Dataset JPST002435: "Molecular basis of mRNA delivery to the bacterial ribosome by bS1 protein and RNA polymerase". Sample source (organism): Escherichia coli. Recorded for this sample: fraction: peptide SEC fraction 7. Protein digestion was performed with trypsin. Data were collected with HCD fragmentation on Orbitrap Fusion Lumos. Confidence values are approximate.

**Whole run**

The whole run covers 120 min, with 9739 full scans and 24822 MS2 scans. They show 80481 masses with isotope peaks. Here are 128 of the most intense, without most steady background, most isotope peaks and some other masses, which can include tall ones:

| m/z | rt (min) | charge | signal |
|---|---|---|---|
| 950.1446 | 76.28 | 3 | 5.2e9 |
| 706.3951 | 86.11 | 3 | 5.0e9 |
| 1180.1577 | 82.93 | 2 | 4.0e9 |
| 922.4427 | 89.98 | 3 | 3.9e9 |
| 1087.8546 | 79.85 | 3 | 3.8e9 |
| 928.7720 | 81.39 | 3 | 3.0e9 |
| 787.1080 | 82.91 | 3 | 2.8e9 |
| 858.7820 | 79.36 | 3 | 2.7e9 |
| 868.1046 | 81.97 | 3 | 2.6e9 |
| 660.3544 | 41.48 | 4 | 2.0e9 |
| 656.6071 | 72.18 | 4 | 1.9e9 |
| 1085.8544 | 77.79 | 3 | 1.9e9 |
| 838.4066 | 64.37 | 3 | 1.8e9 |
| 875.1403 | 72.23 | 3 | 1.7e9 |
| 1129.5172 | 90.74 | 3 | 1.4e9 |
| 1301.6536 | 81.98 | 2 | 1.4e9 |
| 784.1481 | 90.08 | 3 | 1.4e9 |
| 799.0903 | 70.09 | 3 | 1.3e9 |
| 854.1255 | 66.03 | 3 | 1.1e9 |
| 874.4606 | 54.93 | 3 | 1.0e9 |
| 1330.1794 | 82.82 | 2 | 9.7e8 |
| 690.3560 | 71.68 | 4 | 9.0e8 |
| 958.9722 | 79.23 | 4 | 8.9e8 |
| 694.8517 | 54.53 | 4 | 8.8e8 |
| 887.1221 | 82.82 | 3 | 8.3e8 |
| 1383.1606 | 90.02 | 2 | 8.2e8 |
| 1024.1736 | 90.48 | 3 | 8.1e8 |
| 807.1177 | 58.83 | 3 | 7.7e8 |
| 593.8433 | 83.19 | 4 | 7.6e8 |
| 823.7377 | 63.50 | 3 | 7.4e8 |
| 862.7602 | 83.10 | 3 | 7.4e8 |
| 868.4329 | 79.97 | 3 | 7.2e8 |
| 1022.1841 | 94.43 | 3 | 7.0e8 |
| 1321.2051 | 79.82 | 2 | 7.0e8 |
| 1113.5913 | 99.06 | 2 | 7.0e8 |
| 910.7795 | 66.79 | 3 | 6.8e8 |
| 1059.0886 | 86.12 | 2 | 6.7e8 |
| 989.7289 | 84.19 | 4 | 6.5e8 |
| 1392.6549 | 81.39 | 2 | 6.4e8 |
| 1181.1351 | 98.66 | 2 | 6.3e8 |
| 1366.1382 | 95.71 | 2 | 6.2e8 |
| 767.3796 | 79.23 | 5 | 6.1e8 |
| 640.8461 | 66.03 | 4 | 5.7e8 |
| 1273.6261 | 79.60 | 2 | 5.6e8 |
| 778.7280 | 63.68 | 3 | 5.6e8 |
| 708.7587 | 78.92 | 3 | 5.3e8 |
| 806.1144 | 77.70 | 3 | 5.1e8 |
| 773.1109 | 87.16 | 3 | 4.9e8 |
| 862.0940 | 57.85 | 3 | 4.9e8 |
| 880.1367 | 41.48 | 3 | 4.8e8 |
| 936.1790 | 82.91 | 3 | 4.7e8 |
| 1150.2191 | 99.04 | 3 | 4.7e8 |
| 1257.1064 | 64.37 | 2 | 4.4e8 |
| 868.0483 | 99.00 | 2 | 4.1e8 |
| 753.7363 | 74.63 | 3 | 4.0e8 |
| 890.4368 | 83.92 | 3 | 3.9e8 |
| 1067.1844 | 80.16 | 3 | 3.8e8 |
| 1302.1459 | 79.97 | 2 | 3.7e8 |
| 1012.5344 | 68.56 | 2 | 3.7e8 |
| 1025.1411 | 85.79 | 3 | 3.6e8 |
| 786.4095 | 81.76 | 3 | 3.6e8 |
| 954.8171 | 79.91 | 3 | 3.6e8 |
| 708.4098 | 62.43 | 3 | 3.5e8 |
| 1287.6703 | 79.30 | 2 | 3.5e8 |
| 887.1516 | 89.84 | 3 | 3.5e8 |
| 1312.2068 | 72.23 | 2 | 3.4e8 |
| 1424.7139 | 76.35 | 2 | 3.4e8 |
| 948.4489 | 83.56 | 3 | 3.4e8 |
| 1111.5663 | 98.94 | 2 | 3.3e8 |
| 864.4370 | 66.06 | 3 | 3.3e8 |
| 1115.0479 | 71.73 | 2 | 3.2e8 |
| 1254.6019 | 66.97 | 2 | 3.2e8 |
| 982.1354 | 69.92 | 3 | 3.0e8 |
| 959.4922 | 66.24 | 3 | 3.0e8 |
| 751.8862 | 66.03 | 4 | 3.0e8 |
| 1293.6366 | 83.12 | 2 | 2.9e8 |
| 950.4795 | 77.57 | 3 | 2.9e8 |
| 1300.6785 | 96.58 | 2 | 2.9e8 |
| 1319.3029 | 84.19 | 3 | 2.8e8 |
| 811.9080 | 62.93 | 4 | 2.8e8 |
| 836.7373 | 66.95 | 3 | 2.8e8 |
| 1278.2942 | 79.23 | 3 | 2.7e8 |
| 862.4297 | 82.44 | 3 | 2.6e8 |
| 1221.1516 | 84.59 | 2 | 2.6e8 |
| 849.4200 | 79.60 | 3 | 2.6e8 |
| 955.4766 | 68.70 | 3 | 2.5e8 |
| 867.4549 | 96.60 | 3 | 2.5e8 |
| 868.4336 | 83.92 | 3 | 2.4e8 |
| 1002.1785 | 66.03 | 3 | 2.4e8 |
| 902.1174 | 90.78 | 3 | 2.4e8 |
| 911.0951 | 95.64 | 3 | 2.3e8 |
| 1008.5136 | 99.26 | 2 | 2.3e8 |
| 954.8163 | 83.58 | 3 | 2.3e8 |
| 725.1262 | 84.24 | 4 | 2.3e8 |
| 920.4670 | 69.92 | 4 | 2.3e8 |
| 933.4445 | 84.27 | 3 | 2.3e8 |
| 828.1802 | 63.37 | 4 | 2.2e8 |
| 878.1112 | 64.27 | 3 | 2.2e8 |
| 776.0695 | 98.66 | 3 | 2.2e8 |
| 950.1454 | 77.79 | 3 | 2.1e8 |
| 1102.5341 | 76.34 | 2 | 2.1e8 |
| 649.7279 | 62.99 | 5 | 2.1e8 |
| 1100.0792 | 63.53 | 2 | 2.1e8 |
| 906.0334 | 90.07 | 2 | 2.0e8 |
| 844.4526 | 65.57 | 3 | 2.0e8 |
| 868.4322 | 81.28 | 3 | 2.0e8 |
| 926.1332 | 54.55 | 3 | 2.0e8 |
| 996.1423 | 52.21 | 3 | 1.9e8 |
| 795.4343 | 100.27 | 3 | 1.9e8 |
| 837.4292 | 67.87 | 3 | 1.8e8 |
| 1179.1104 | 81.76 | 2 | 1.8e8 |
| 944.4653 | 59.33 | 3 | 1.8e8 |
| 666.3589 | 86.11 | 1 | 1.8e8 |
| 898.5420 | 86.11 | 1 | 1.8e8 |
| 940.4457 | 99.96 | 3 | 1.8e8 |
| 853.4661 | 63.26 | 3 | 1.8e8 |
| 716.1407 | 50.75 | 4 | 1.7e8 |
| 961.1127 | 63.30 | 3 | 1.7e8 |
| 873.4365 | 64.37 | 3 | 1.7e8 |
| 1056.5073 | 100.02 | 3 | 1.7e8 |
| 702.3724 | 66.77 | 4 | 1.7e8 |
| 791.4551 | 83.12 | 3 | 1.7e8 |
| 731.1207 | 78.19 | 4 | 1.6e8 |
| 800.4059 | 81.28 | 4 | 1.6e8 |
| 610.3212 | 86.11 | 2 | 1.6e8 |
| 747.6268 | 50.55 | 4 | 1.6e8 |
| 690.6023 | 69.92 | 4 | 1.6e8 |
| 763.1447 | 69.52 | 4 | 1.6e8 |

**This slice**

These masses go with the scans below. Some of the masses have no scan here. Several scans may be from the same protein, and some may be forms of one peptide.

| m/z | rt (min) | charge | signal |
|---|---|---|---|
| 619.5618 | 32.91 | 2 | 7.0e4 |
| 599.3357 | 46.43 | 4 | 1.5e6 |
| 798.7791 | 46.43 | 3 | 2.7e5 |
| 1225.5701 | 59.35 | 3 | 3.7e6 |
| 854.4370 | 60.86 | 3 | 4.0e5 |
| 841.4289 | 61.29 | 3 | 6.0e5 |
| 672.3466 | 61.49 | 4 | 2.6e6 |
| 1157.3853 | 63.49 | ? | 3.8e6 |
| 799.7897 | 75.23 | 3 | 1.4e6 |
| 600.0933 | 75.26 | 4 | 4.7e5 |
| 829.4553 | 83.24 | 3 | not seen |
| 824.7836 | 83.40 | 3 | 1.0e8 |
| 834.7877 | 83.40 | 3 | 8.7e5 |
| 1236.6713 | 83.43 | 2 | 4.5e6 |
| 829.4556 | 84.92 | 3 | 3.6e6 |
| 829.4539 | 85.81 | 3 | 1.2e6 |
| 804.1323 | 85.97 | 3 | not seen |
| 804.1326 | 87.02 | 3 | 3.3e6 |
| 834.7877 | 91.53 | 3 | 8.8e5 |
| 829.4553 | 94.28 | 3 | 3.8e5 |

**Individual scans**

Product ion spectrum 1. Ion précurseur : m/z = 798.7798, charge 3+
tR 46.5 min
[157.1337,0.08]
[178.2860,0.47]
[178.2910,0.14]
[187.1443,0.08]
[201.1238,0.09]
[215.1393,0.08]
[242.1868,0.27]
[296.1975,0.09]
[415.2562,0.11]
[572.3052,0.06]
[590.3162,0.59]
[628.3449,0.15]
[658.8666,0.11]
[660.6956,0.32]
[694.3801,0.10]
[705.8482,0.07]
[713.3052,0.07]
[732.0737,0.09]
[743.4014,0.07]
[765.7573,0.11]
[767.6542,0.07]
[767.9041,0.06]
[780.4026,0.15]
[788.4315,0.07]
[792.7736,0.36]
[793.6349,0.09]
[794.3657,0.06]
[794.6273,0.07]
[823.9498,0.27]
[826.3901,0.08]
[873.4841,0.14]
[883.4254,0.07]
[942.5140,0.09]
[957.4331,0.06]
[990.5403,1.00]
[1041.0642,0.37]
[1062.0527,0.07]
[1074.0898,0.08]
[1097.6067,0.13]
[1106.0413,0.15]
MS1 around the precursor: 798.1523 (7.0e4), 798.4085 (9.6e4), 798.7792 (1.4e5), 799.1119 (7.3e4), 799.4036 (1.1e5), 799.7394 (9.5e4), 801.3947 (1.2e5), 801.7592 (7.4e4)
Annotation: 788.4315 -> y14++ | 823.9498 -> y15++ | 873.4841 -> y16++ | 990.5403 -> y18++ | 1041.0642 -> y19++ | 694.3801 -> y19+++ | 1097.6067 -> y20++ | 732.0737 -> y20+++ | 765.7573 -> y21+++ | 201.1238 -> b2+ | 415.2562 -> b4+ | 296.1975 -> b3-H2O+ | 792.7736 -> p-H2O+++ | 187.1443 -> int(TI-CO) | 215.1393 -> int(TI)
Best hit: VTITPHVAAITRPAEAVEYISR
Confidence in the match: highly likely, 90%
Source protein: Glyoxylate/hydroxypyruvate reductase A (ghrA, P75913)

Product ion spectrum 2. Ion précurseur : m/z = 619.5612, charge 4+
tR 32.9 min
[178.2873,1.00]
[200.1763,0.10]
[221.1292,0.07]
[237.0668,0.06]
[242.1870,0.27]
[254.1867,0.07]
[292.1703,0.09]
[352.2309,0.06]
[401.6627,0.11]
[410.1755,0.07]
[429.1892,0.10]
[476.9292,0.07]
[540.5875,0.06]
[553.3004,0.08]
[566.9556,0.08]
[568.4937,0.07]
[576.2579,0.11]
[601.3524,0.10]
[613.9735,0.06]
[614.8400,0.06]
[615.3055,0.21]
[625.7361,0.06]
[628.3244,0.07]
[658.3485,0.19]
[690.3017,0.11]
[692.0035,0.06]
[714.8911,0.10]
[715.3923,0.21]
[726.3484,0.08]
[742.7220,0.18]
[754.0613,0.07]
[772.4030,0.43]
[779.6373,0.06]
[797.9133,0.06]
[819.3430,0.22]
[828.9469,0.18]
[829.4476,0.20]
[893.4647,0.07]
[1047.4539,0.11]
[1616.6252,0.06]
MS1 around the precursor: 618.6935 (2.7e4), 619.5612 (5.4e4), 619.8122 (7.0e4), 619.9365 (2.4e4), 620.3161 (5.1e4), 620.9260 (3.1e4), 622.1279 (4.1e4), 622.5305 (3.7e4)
Annotation: 658.3485 -> y11++ | 714.8911 -> y12++ | 476.9292 -> y12+++ | 772.4030 -> y13++ | 828.9469 -> y14++ | 893.4647 -> y15++ | 429.1892 -> b4+ | 576.2579 -> b5+ | 690.3017 -> b6+ | 819.3430 -> b7+ | 410.1755 -> b7++ | 1047.4539 -> b9+ | 401.6627 -> b7-NH3++ | 615.3055 -> p-NH3++++ | 829.4476 -> y14++ isotope
Best hit: HGYAFNELDLGKRE[+14.0157]PVTEEEK
Confidence in the match: less likely, 10%
Competing matches: HGYAFNELDLGKREPVTE[+14.0157]EEK (less likely, 10%); HGYAFNELDLGKREPVTEE[+14.0157]EK (less likely, 10%); HGYAFNELDLGKREPVTEEE[+14.0157]K (less likely, 10%)
Source protein: Macrodomain Ori protein (maoP, P0ADN4), if the peptide is right

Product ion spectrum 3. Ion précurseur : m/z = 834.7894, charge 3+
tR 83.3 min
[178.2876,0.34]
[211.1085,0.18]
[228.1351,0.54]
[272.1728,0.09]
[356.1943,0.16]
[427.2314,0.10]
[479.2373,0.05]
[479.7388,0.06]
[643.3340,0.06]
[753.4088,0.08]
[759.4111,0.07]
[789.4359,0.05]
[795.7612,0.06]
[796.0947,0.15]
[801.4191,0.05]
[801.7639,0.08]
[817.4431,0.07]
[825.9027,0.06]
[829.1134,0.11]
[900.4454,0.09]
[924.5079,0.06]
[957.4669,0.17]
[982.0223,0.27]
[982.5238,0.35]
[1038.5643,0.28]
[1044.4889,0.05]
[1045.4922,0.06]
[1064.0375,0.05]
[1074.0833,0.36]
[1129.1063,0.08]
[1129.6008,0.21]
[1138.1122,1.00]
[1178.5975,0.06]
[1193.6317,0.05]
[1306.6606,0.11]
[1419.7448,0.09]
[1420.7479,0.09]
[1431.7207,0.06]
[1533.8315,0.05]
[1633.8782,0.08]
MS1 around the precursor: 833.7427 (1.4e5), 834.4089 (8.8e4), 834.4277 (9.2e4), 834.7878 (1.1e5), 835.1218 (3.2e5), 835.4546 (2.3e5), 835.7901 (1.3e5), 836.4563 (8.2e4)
Annotation: 789.4359 -> y6+ | 1178.5975 -> y9+ | 1306.6606 -> y10+ | 1419.7448 -> y11+ | 1633.8782 -> y13+ | 817.4431 -> y13++ | 924.5079 -> y15++ | 982.0223 -> y16++ | 1038.5643 -> y17++ | 1074.0833 -> y18++ | 1138.1122 -> y19++ | 801.7639 -> y20+++ | 228.1351 -> b2+ | 356.1943 -> b3+ | 427.2314 -> b4+ | 1129.1063 -> y19-H2O++ | 1129.6008 -> y19-NH3++ | 1193.6317 -> y20-NH3++ | 211.1085 -> b2-NH3+ | 829.1134 -> p-NH3+++ | 982.5238 -> y16++ isotope | 1420.7479 -> y11+ isotope
Best hit: VQQAIDTITLLQM[+15.9949]EIEELKE[+14.0157]K
Confidence in the match: less likely, 30%
Competing matches: VQQAIDTITLLQM[+15.9949]EIE[+14.0157]ELKEK (less likely, 30%); VQQAIDTITLLQM[+15.9949]EIEE[+14.0157]LKEK (less likely, 30%)
Source protein: Cell division protein ZapB (zapB, P0AF38)

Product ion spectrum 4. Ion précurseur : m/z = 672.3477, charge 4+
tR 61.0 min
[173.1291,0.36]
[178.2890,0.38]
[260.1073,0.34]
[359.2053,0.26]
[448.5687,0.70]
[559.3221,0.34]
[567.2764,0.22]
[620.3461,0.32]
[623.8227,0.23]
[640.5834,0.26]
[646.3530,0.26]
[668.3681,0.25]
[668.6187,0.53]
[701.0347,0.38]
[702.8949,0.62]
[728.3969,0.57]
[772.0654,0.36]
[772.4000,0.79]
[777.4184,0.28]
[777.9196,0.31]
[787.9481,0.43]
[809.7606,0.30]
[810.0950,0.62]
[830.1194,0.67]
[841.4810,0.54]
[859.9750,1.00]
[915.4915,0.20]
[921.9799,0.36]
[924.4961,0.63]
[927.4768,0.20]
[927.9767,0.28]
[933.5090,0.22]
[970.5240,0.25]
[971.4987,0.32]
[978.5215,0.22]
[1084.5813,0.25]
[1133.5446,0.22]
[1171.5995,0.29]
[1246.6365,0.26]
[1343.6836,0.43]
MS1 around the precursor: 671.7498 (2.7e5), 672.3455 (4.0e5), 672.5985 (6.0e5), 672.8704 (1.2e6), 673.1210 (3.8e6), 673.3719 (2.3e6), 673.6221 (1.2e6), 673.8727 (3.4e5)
Annotation: 933.5090 -> y7+ | 1246.6365 -> y10+ | 623.8227 -> y10++ | 448.5687 -> y11+++ | 777.4184 -> y13++ | 772.0654 -> y19+++ | 809.7606 -> y20+++ | 260.1073 -> b3+ | 1133.5446 -> b10+ | 567.2764 -> b10++ | 1343.6836 -> b12+ | 772.4000 -> y19+++ isotope | 777.9196 -> y13++ isotope | 810.0950 -> y20+++ isotope
Best hit: GAMLDVFNREPLPPESPLWQHPR
Confidence in the match: highly likely, 90%
Source protein: Glyoxylate/hydroxypyruvate reductase A (ghrA, P75913)

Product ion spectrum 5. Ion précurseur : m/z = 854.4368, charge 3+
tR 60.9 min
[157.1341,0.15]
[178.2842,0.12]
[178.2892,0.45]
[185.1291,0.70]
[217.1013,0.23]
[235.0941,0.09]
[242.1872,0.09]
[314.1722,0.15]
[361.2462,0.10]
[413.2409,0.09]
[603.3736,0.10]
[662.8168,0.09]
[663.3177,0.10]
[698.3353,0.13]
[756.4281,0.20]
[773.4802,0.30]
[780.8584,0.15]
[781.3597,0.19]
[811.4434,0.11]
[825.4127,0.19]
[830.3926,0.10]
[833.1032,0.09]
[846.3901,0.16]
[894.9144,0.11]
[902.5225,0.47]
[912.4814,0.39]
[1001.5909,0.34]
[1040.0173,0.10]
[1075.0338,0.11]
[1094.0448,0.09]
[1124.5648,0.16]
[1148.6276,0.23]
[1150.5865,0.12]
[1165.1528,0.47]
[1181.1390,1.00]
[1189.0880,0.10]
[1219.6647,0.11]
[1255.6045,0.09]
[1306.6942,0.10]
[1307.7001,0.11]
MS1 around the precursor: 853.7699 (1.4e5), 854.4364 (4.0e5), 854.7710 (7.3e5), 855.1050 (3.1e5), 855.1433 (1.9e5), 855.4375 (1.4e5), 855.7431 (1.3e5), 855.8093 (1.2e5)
Annotation: 361.2462 -> y3+ | 603.3736 -> y5+ | 773.4802 -> y7+ | 902.5225 -> y8+ | 1001.5909 -> y9+ | 1148.6276 -> y10+ | 1219.6647 -> y11+ | 1306.6942 -> y12+ | 825.4127 -> y15++ | 1075.0338 -> y20++ | 1189.0880 -> y22++ | 185.1291 -> b2+ | 314.1722 -> b3+ | 413.2409 -> b4+ | 912.4814 -> b9+ | 1124.5648 -> b11+ | 1255.6045 -> b12+ | 780.8584 -> b15++ | 830.3926 -> b16++ | 894.9144 -> b17++ | 242.1872 -> y2-H2O+ | 662.8168 -> b13-H2O++ | 698.3353 -> b14-H2O++ | 157.1341 -> a2+ | 833.1032 -> p-CH4SO+++ | 663.3177 -> b13-H2O++ isotope | 781.3597 -> b15++ isotope | 1307.7001 -> y12+ isotope
Best hit: ALEVADKANPDMSAM[+15.9949]VEGIELTLK
Confidence in the match: almost certain, 99%
Source protein: Protein GrpE (grpE, Q7ABI1)

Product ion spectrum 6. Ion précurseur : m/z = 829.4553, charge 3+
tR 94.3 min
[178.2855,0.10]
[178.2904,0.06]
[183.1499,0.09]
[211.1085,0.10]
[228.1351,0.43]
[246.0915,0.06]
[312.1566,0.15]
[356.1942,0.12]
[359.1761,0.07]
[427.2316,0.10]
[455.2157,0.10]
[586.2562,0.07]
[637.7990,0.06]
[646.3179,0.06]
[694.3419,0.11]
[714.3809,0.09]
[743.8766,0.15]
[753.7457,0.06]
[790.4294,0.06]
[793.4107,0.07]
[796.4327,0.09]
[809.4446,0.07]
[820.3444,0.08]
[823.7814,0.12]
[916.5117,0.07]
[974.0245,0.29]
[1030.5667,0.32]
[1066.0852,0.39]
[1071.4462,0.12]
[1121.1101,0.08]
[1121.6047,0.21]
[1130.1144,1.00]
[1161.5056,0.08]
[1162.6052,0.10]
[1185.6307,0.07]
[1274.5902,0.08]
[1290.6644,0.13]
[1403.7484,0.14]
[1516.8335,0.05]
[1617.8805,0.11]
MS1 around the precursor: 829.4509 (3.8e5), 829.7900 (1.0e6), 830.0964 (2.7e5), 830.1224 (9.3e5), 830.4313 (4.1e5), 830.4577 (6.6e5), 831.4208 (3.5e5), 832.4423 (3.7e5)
Annotation: 1162.6052 -> y9+ | 1290.6644 -> y10+ | 1403.7484 -> y11+ | 1516.8335 -> y12+ | 1617.8805 -> y13+ | 809.4446 -> y13++ | 916.5117 -> y15++ | 974.0245 -> y16++ | 1030.5667 -> y17++ | 1066.0852 -> y18++ | 1130.1144 -> y19++ | 753.7457 -> y19+++ | 796.4327 -> y20+++ | 228.1351 -> b2+ | 356.1942 -> b3+ | 427.2316 -> b4+ | 1121.1101 -> y19-H2O++ | 1121.6047 -> y19-NH3++ | 1185.6307 -> y20-NH3++ | 211.1085 -> b2-NH3+ | 823.7814 -> p-NH3+++
Best hit: VQQAIDTITLLQME[+14.0157]IEELKEK
Confidence in the match: less likely, 20%
Competing matches: VQQAIDTITLLQMEIE[+14.0157]ELKEK (less likely, 20%); VQQAIDTITLLQMEIEE[+14.0157]LKEK (less likely, 20%); VQQAIDTITLLQMEIEELKE[+14.0157]K (less likely, 20%)
Source protein: Cell division protein ZapB (zapB, P0AF38)

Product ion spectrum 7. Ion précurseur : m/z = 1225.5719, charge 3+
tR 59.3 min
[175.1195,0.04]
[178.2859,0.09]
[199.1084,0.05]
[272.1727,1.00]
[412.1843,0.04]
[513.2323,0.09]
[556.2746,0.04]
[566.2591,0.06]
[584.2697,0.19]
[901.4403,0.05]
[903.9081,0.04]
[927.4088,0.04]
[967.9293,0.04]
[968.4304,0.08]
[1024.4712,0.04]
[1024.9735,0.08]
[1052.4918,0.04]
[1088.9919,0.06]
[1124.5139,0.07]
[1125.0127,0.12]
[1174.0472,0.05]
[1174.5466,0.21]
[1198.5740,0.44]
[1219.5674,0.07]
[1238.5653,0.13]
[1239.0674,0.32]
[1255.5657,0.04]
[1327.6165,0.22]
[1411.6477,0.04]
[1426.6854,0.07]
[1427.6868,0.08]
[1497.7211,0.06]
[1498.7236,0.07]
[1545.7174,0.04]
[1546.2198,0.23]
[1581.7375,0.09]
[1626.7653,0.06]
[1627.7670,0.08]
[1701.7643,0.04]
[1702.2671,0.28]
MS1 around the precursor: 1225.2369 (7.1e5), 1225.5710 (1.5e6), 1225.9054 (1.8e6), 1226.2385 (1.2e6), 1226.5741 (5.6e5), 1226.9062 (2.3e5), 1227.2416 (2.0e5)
Annotation: 175.1195 -> y1+ | 272.1727 -> y2+ | 901.4403 -> y8+ | 1198.5740 -> y11+ | 1327.6165 -> y12+ | 1426.6854 -> y13+ | 1497.7211 -> y14+ | 1626.7653 -> y15+ | 1545.7174 -> y27++ | 199.1084 -> b2+ | 513.2323 -> b5+ | 584.2697 -> b6+ | 1052.4918 -> b10+ | 1411.6477 -> b13+ | 967.9293 -> b17++ | 1024.4712 -> b18++ | 1088.9919 -> b19++ | 1124.5139 -> b20++ | 1174.0472 -> b21++ | 1238.5653 -> b22++ | 1701.7643 -> b31++ | 566.2591 -> b6-H2O+ | 556.2746 -> a6+ | 1219.5674 -> p-NH3+++ | 412.1843 -> int(PEGQ) | 968.4304 -> b17++ isotope | 1024.9735 -> b18++ isotope | 1125.0127 -> b20++ isotope | 1174.5466 -> b21++ isotope | 1239.0674 -> b22++ isotope | 1427.6868 -> y13+ isotope | 1498.7236 -> y14+ isotope | 1546.2198 -> y27++ isotope | 1627.7670 -> y15+ isotope | 1702.2671 -> b31++ isotope
Best hit: TPEGQAPEEIIMDQHEEIEAVEPEASAEQVDPR with an M+1 precursor
Confidence in the match: highly likely, 90%
Source protein: Protein GrpE (grpE, Q7ABI1)

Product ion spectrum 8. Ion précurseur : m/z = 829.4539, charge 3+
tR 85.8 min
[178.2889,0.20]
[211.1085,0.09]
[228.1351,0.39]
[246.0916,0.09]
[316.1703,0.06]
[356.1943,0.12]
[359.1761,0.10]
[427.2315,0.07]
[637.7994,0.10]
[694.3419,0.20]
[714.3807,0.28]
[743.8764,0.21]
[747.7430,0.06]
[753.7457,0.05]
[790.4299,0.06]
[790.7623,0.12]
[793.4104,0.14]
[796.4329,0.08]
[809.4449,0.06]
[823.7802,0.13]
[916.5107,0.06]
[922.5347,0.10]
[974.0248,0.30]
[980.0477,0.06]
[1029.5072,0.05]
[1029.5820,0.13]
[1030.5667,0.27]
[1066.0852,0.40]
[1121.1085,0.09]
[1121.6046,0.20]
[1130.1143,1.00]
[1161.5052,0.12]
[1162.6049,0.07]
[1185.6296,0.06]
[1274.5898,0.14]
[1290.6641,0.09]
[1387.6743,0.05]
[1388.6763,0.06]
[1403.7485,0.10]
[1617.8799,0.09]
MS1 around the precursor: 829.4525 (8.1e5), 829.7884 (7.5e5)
Annotation: 1162.6049 -> y9+ | 1290.6641 -> y10+ | 1403.7485 -> y11+ | 1617.8799 -> y13+ | 809.4449 -> y13++ | 916.5107 -> y15++ | 974.0248 -> y16++ | 1030.5667 -> y17++ | 1066.0852 -> y18++ | 1130.1143 -> y19++ | 753.7457 -> y19+++ | 796.4329 -> y20+++ | 228.1351 -> b2+ | 356.1943 -> b3+ | 427.2315 -> b4+ | 1121.1085 -> y19-H2O++ | 1121.6046 -> y19-NH3++ | 1185.6296 -> y20-NH3++ | 211.1085 -> b2-NH3+ | 823.7802 -> p-NH3+++
Best hit: VQQAIDTITLLQMEIEE[+14.0157]LKEK
Confidence in the match: less likely, 10%
Competing matches: VQQAIDTITLLQME[+14.0157]IEELKEK (less likely, 10%); VQQAIDTITLLQMEIE[+14.0157]ELKEK (less likely, 10%); VQQAIDTITLLQMEIEELKE[+14.0157]K (less likely, 10%)
Source protein: Cell division protein ZapB (zapB, P0AF38), if the peptide is right

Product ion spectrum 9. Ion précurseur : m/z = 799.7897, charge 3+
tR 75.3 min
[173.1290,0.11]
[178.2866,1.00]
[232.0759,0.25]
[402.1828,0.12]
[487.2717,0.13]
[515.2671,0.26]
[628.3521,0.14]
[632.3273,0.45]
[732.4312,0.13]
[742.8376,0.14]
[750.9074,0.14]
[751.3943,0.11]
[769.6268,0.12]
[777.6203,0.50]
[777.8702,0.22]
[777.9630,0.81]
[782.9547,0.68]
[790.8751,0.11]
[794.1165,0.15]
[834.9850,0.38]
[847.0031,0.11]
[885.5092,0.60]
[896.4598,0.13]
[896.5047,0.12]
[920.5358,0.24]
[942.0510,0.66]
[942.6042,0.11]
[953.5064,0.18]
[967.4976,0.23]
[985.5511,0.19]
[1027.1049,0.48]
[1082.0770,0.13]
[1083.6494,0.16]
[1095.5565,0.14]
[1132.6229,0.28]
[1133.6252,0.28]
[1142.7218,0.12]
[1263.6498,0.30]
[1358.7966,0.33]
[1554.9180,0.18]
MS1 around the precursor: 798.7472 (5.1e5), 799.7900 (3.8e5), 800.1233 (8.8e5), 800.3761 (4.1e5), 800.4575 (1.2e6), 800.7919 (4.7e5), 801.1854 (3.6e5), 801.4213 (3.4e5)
Annotation: 942.6042 -> y9+ | 1142.7218 -> y11+ | 1358.7966 -> y13+ | 1554.9180 -> y15+ | 777.9630 -> y15++ | 834.9850 -> y16++ | 885.5092 -> y17++ | 942.0510 -> y18++ | 1027.1049 -> y20++ | 1083.6494 -> y21++ | 232.0759 -> b2+ | 402.1828 -> b4+ | 515.2671 -> b5+ | 628.3521 -> b6+ | 487.2717 -> a5+ | 794.1165 -> p-NH3+++
Best hit: AC[+57.0215]IGIITNPVN[+0.9840]TTVAIAAEVLKK
Confidence in the match: highly likely, 85%
Source protein: Malate dehydrogenase (mdh, P61891)

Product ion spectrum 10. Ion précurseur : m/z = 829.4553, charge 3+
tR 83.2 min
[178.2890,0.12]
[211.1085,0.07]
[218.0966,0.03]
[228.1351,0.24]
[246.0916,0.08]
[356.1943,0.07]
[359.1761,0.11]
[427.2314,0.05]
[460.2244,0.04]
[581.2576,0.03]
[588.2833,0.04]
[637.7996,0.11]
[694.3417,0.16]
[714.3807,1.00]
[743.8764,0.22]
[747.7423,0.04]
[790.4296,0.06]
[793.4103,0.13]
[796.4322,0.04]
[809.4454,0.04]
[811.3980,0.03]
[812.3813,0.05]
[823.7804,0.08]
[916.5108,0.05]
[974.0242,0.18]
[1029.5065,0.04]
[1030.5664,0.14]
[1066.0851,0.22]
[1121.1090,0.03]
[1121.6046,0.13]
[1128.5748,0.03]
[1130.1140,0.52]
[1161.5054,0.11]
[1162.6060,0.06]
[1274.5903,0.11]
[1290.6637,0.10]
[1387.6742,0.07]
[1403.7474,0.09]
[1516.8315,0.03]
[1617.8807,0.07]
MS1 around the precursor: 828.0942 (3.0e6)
Annotation: 1162.6060 -> y9+ | 1290.6637 -> y10+ | 1403.7474 -> y11+ | 1516.8315 -> y12+ | 1617.8807 -> y13+ | 809.4454 -> y13++ | 916.5108 -> y15++ | 974.0242 -> y16++ | 1030.5664 -> y17++ | 1066.0851 -> y18++ | 1130.1140 -> y19++ | 796.4322 -> y20+++ | 228.1351 -> b2+ | 356.1943 -> b3+ | 427.2314 -> b4+ | 1121.1090 -> y19-H2O++ | 1121.6046 -> y19-NH3++ | 211.1085 -> b2-NH3+ | 823.7804 -> p-NH3+++
Best hit: VQQAIDTITLLQMEIE[+14.0157]ELKEK
Confidence in the match: less likely, 20%
Competing matches: VQQAIDTITLLQME[+14.0157]IEELKEK (less likely, 20%); VQQAIDTITLLQMEIEE[+14.0157]LKEK (less likely, 20%); VQQAIDTITLLQMEIEELKE[+14.0157]K (less likely, 20%)
Source protein: Cell division protein ZapB (zapB, P0AF38)

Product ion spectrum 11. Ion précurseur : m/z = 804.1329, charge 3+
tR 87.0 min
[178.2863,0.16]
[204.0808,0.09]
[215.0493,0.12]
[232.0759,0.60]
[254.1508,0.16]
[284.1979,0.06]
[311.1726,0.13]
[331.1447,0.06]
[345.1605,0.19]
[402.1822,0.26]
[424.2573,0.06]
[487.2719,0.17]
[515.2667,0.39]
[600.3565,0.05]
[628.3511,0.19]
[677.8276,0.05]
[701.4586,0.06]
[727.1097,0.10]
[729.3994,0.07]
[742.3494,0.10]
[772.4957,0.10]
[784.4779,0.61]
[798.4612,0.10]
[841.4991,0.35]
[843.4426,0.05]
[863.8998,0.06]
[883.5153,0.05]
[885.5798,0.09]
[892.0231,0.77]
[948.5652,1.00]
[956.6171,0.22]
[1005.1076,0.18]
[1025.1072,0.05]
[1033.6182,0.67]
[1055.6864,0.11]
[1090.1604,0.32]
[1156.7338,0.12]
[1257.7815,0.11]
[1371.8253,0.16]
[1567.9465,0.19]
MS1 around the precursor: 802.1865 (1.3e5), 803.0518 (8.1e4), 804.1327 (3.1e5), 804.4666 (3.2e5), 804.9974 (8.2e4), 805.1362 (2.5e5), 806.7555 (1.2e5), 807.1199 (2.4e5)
Compared with scan 9, this peptide measures about 13.03 Da heavier. The peaks in common include that scan's b2+, b4+, b5+ and b6+. Moved by the same mass, divided by the ion's charge: scan 9's y13+ to 1371.8253, y15+ to 1567.9465, y15++ to 784.4779, y16++ to 841.4991, y17++ to 892.0231.
Annotation: 701.4586 -> y6+ | 772.4957 -> y7+ | 885.5798 -> y8+ | 956.6171 -> y9+ | 1055.6864 -> y10+ | 1156.7338 -> y11+ | 1257.7815 -> y12+ | 1371.8253 -> y13+ | 1567.9465 -> y15+ | 784.4779 -> y15++ | 841.4991 -> y16++ | 892.0231 -> y17++ | 948.5652 -> y18++ | 1005.1076 -> y19++ | 1033.6182 -> y20++ | 1090.1604 -> y21++ | 727.1097 -> y21+++ | 232.0759 -> b2+ | 345.1605 -> b3+ | 402.1822 -> b4+ | 515.2667 -> b5+ | 628.3511 -> b6+ | 729.3994 -> b7+ | 843.4426 -> b8+ | 883.5153 -> y17-NH3++ | 1025.1072 -> y20-NH3++ | 204.0808 -> a2+ | 487.2719 -> a5+ | 600.3565 -> a6+ | 798.4612 -> p-NH3+++ | 284.1979 -> int(IGI) | 311.1726 -> int(NPV) | 331.1447 -> int(C[+57.0215]IG)
Best hit: AC[+57.0215]IGIITNPVNTTVAIAAE[+14.0157]VLKK
Confidence in the match: more likely than not, 75%
Competing matches: AC[+57.0215]IGIITNPVNTTVAIAAEVLK[+14.0157]K (less likely, 10%)
Source protein: Malate dehydrogenase (mdh, P61891)

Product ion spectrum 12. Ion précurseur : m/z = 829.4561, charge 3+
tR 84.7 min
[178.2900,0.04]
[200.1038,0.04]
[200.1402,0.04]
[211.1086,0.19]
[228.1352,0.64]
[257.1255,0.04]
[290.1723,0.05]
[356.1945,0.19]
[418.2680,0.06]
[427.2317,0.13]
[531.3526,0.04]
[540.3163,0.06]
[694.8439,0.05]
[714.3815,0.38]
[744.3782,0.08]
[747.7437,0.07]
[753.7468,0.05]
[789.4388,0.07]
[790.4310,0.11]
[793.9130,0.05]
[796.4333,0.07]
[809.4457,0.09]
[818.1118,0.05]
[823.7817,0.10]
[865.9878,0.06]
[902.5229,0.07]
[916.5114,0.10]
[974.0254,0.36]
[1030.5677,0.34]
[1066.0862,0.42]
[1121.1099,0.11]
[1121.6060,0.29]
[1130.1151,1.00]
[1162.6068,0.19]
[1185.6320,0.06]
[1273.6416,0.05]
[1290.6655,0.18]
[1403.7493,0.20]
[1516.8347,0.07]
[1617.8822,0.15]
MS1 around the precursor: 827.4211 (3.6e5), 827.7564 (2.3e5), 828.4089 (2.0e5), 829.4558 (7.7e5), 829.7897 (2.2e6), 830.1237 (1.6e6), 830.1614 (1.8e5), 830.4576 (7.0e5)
Annotation: 290.1723 -> y2+ | 418.2680 -> y3+ | 531.3526 -> y4+ | 789.4388 -> y6+ | 902.5229 -> y7+ | 1162.6068 -> y9+ | 1290.6655 -> y10+ | 1403.7493 -> y11+ | 1516.8347 -> y12+ | 1617.8822 -> y13+ | 809.4457 -> y13++ | 865.9878 -> y14++ | 916.5114 -> y15++ | 974.0254 -> y16++ | 1030.5677 -> y17++ | 1066.0862 -> y18++ | 1130.1151 -> y19++ | 753.7468 -> y19+++ | 796.4333 -> y20+++ | 228.1352 -> b2+ | 356.1945 -> b3+ | 427.2317 -> b4+ | 540.3163 -> b5+ | 1273.6416 -> y10-NH3+ | 1121.1099 -> y19-H2O++ | 1121.6060 -> y19-NH3++ | 1185.6320 -> y20-NH3++ | 211.1086 -> b2-NH3+ | 200.1402 -> a2+ | 823.7817 -> p-NH3+++ | 200.1038 -> int(QA) | 257.1255 -> int(QQ)
Best hit: VQQAIDTITLLQMEIEELKE[+14.0157]K
Confidence in the match: highly likely, 90%
Source protein: Cell division protein ZapB (zapB, P0AF38)

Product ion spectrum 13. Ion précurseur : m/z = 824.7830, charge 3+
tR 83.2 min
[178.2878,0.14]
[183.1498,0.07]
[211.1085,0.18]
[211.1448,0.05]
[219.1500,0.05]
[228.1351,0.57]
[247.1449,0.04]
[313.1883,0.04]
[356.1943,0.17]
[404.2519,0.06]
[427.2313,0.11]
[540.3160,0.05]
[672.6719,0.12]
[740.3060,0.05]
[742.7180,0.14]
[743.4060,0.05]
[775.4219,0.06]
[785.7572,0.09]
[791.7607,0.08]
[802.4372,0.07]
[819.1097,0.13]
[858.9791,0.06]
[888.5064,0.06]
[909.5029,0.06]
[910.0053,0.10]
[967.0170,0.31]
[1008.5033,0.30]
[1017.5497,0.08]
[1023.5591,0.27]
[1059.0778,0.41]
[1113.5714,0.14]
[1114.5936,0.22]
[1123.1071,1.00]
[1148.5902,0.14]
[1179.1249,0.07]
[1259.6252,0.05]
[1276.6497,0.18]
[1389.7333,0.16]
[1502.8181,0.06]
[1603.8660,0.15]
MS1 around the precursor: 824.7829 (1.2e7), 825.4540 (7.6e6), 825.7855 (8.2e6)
Relative to scan 12, the neutral mass is about 14.02 Da lighter. The peaks in common include scan 12's b2+, b3+, b4+ and b5+. Shifted by that mass: scan 12's y3+ to 404.2519, y6+ to 775.4219, y7+ to 888.5064, y9+ to 1148.5902, y10+ to 1276.6497.
Annotation: 404.2519 -> y3+ | 775.4219 -> y6+ | 888.5064 -> y7+ | 1017.5497 -> y8+ | 1148.5902 -> y9+ | 1276.6497 -> y10+ | 1389.7333 -> y11+ | 1502.8181 -> y12+ | 1603.8660 -> y13+ | 802.4372 -> y13++ | 858.9791 -> y14++ | 909.5029 -> y15++ | 967.0170 -> y16++ | 1023.5591 -> y17++ | 1059.0778 -> y18++ | 1123.1071 -> y19++ | 791.7607 -> y20+++ | 228.1351 -> b2+ | 356.1943 -> b3+ | 427.2313 -> b4+ | 540.3160 -> b5+ | 1259.6252 -> y10-NH3+ | 743.4060 -> y12-NH3++ | 1114.5936 -> y19-NH3++ | 211.1085 -> b2-NH3+ | 819.1097 -> p-NH3+++ | 313.1883 -> int(QAI) | 910.0053 -> y15++ isotope
Best hit: VQQAIDTITLLQMEIEELKEK
Confidence in the match: almost certain, 99%
Source protein: Cell division protein ZapB (zapB, P0AF38)

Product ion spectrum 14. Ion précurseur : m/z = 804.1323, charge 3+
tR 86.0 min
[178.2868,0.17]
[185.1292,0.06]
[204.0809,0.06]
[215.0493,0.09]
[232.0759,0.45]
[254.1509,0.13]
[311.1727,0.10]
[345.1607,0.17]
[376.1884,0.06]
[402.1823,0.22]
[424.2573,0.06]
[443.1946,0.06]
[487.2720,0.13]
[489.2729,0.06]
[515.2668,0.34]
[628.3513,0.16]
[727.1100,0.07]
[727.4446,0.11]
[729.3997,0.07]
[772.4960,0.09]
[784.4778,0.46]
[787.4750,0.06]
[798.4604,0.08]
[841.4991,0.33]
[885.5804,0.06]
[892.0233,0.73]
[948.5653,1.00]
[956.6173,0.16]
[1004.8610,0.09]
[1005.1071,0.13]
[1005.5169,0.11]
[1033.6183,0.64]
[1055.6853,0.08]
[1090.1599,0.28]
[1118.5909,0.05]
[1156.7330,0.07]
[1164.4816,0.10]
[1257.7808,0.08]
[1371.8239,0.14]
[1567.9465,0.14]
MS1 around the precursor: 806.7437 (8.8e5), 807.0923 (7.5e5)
Against scan 9, the neutral mass is about 13.03 Da heavier. The peaks in common include scan 9's b2+, b4+, b5+ and b6+. Moved by the same mass, divided by the ion's charge: scan 9's y13+ to 1371.8239, y15+ to 1567.9465, y15++ to 784.4778, y16++ to 841.4991, y17++ to 892.0233.
Annotation: 772.4960 -> y7+ | 885.5804 -> y8+ | 956.6173 -> y9+ | 1055.6853 -> y10+ | 1156.7330 -> y11+ | 1257.7808 -> y12+ | 1371.8239 -> y13+ | 1567.9465 -> y15+ | 784.4778 -> y15++ | 841.4991 -> y16++ | 892.0233 -> y17++ | 948.5653 -> y18++ | 1005.1071 -> y19++ | 1033.6183 -> y20++ | 1090.1599 -> y21++ | 727.1100 -> y21+++ | 232.0759 -> b2+ | 345.1607 -> b3+ | 402.1823 -> b4+ | 515.2668 -> b5+ | 628.3513 -> b6+ | 729.3997 -> b7+ | 727.4446 -> y14-NH3++ | 204.0809 -> a2+ | 487.2720 -> a5+ | 798.4604 -> p-NH3+++ | 185.1292 -> int(AI) | 311.1727 -> int(NPV)
Best hit: AC[+57.0215]IGIITNPVNTTVAIAAE[+14.0157]VLKK
Confidence in the match: more likely than not, 75%
Competing matches: AC[+57.0215]IGIITNPVNTTVAIAAEVLK[+14.0157]K (less likely, 10%)
Source protein: Malate dehydrogenase (mdh, P61891)

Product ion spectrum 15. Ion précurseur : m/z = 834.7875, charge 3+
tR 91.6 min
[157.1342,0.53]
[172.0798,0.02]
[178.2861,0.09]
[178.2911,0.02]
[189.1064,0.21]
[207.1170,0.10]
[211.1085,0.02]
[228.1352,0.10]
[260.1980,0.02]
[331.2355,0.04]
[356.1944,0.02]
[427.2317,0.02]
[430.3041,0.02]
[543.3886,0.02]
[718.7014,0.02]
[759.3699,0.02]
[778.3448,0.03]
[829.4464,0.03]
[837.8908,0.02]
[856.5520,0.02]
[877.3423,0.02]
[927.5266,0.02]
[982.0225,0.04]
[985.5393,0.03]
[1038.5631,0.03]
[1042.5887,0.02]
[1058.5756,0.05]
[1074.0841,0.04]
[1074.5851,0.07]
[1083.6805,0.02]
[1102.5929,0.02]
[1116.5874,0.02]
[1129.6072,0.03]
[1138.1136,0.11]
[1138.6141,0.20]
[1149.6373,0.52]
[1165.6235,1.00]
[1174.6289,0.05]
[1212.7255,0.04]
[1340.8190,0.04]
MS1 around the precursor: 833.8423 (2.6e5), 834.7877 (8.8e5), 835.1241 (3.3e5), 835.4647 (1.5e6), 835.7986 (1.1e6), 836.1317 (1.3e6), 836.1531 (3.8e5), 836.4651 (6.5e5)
Annotation: 982.0225 -> y16++ | 1038.5631 -> y17++ | 1074.0841 -> y18++ | 1138.1136 -> y19++ | 228.1352 -> b2+ | 356.1944 -> b3+ | 427.2317 -> b4+ | 1129.6072 -> y19-NH3++ | 211.1085 -> b2-NH3+ | 1074.5851 -> y18++ isotope | 1138.6141 -> y19++ isotope
Best hit: VQQAIDTITLLQM[+15.9949]E[+14.0157]IEELKEK
Confidence in the match: less likely, 10%
Competing matches: VQQAIDTITLLQM[+15.9949]EIE[+14.0157]ELKEK (less likely, 10%); VQQAIDTITLLQM[+15.9949]EIEE[+14.0157]LKEK (less likely, 10%); VQQAIDTITLLQM[+15.9949]EIEELKE[+14.0157]K (less likely, 10%)
Source protein: Cell division protein ZapB (zapB, P0AF38), if the peptide is right

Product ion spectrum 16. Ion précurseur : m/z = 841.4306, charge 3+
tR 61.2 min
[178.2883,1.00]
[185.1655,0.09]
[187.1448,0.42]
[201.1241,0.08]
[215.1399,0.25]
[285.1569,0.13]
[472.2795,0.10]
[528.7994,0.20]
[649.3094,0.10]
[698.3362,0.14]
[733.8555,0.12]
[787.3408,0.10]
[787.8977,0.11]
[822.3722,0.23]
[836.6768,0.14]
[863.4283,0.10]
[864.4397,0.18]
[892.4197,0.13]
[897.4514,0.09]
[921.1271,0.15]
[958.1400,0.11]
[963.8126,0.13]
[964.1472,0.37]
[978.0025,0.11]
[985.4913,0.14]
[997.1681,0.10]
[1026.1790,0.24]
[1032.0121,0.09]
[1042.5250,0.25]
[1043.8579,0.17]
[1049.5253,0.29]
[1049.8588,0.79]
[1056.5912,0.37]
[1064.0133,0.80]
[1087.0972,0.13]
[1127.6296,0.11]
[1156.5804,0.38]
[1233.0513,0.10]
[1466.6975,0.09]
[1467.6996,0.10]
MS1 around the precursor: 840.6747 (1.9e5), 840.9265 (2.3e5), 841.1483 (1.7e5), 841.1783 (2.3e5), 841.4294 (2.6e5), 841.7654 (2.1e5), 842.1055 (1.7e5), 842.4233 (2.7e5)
Annotation: 1056.5912 -> y10+ | 528.7994 -> y10++ | 1127.6296 -> y11+ | 698.3362 -> b13++ | 1466.6975 -> b14+ | 733.8555 -> b14++ | 1467.6996 -> b14+ isotope
Best hit: VHQAIAMVESDDVAPGNVLGIMQK
Confidence in the match: about even, 55%
Source protein: Protein GrpE (grpE, Q7ABI1), if the peptide is right

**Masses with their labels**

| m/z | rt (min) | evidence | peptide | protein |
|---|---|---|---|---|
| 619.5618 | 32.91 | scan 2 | HGYAFNELDLGKRE[+14.0157]PVTEEEK (only a guess) | maoP, if the peptide is right |
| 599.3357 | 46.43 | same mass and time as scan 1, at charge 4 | VTITPHVAAITRPAEAVEYISR | ghrA |
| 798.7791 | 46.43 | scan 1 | VTITPHVAAITRPAEAVEYISR | ghrA |
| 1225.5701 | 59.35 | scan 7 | TPEGQAPEEIIMDQHEEIEAVEPEASAEQVDPR with an M+1 precursor | grpE |
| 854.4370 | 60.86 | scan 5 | ALEVADKANPDMSAM[+15.9949]VEGIELTLK | grpE |
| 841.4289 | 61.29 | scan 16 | VHQAIAMVESDDVAPGNVLGIMQK (uncertain) | grpE, if the peptide is right |
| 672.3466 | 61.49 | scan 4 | GAMLDVFNREPLPPESPLWQHPR | ghrA |
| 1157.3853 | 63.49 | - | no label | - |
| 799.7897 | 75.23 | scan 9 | AC[+57.0215]IGIITNPVN[+0.9840]TTVAIAAEVLKK | mdh |
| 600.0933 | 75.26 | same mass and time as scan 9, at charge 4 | AC[+57.0215]IGIITNPVN[+0.9840]TTVAIAAEVLKK | mdh |
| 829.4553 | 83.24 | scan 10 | VQQAIDTITLLQMEIE[+14.0157]ELKEK (site uncertain) | zapB |
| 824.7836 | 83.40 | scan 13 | VQQAIDTITLLQMEIEELKEK | zapB |
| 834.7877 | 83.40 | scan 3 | VQQAIDTITLLQM[+15.9949]EIEELKE[+14.0157]K (site uncertain) | zapB |
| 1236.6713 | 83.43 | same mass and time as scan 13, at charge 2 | VQQAIDTITLLQMEIEELKEK | zapB |
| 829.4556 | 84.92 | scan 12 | VQQAIDTITLLQMEIEELKE[+14.0157]K | zapB |
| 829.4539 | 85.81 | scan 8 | VQQAIDTITLLQMEIEE[+14.0157]LKEK (only a guess) | zapB, if the peptide is right |
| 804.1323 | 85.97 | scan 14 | AC[+57.0215]IGIITNPVNTTVAIAAE[+14.0157]VLKK (site uncertain) | mdh |
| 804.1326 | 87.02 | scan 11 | AC[+57.0215]IGIITNPVNTTVAIAAE[+14.0157]VLKK (site uncertain) | mdh |
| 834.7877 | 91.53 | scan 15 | VQQAIDTITLLQM[+15.9949]E[+14.0157]IEELKEK (only a guess) | zapB, if the peptide is right |
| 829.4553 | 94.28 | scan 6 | VQQAIDTITLLQME[+14.0157]IEELKEK (site uncertain) | zapB |

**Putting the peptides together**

- Scans 1 and 4: 2 peptides of Glyoxylate/hydroxypyruvate reductase A (ghrA, P75913). These scans cover residues 247-291 of its 312 residues.
- Scans 5 and 7: 2 peptides of Protein GrpE (grpE, Q7ABI1). These scans cover residues 8-40 and 105-128 of its 197 residues. Scan 16 may belong here too.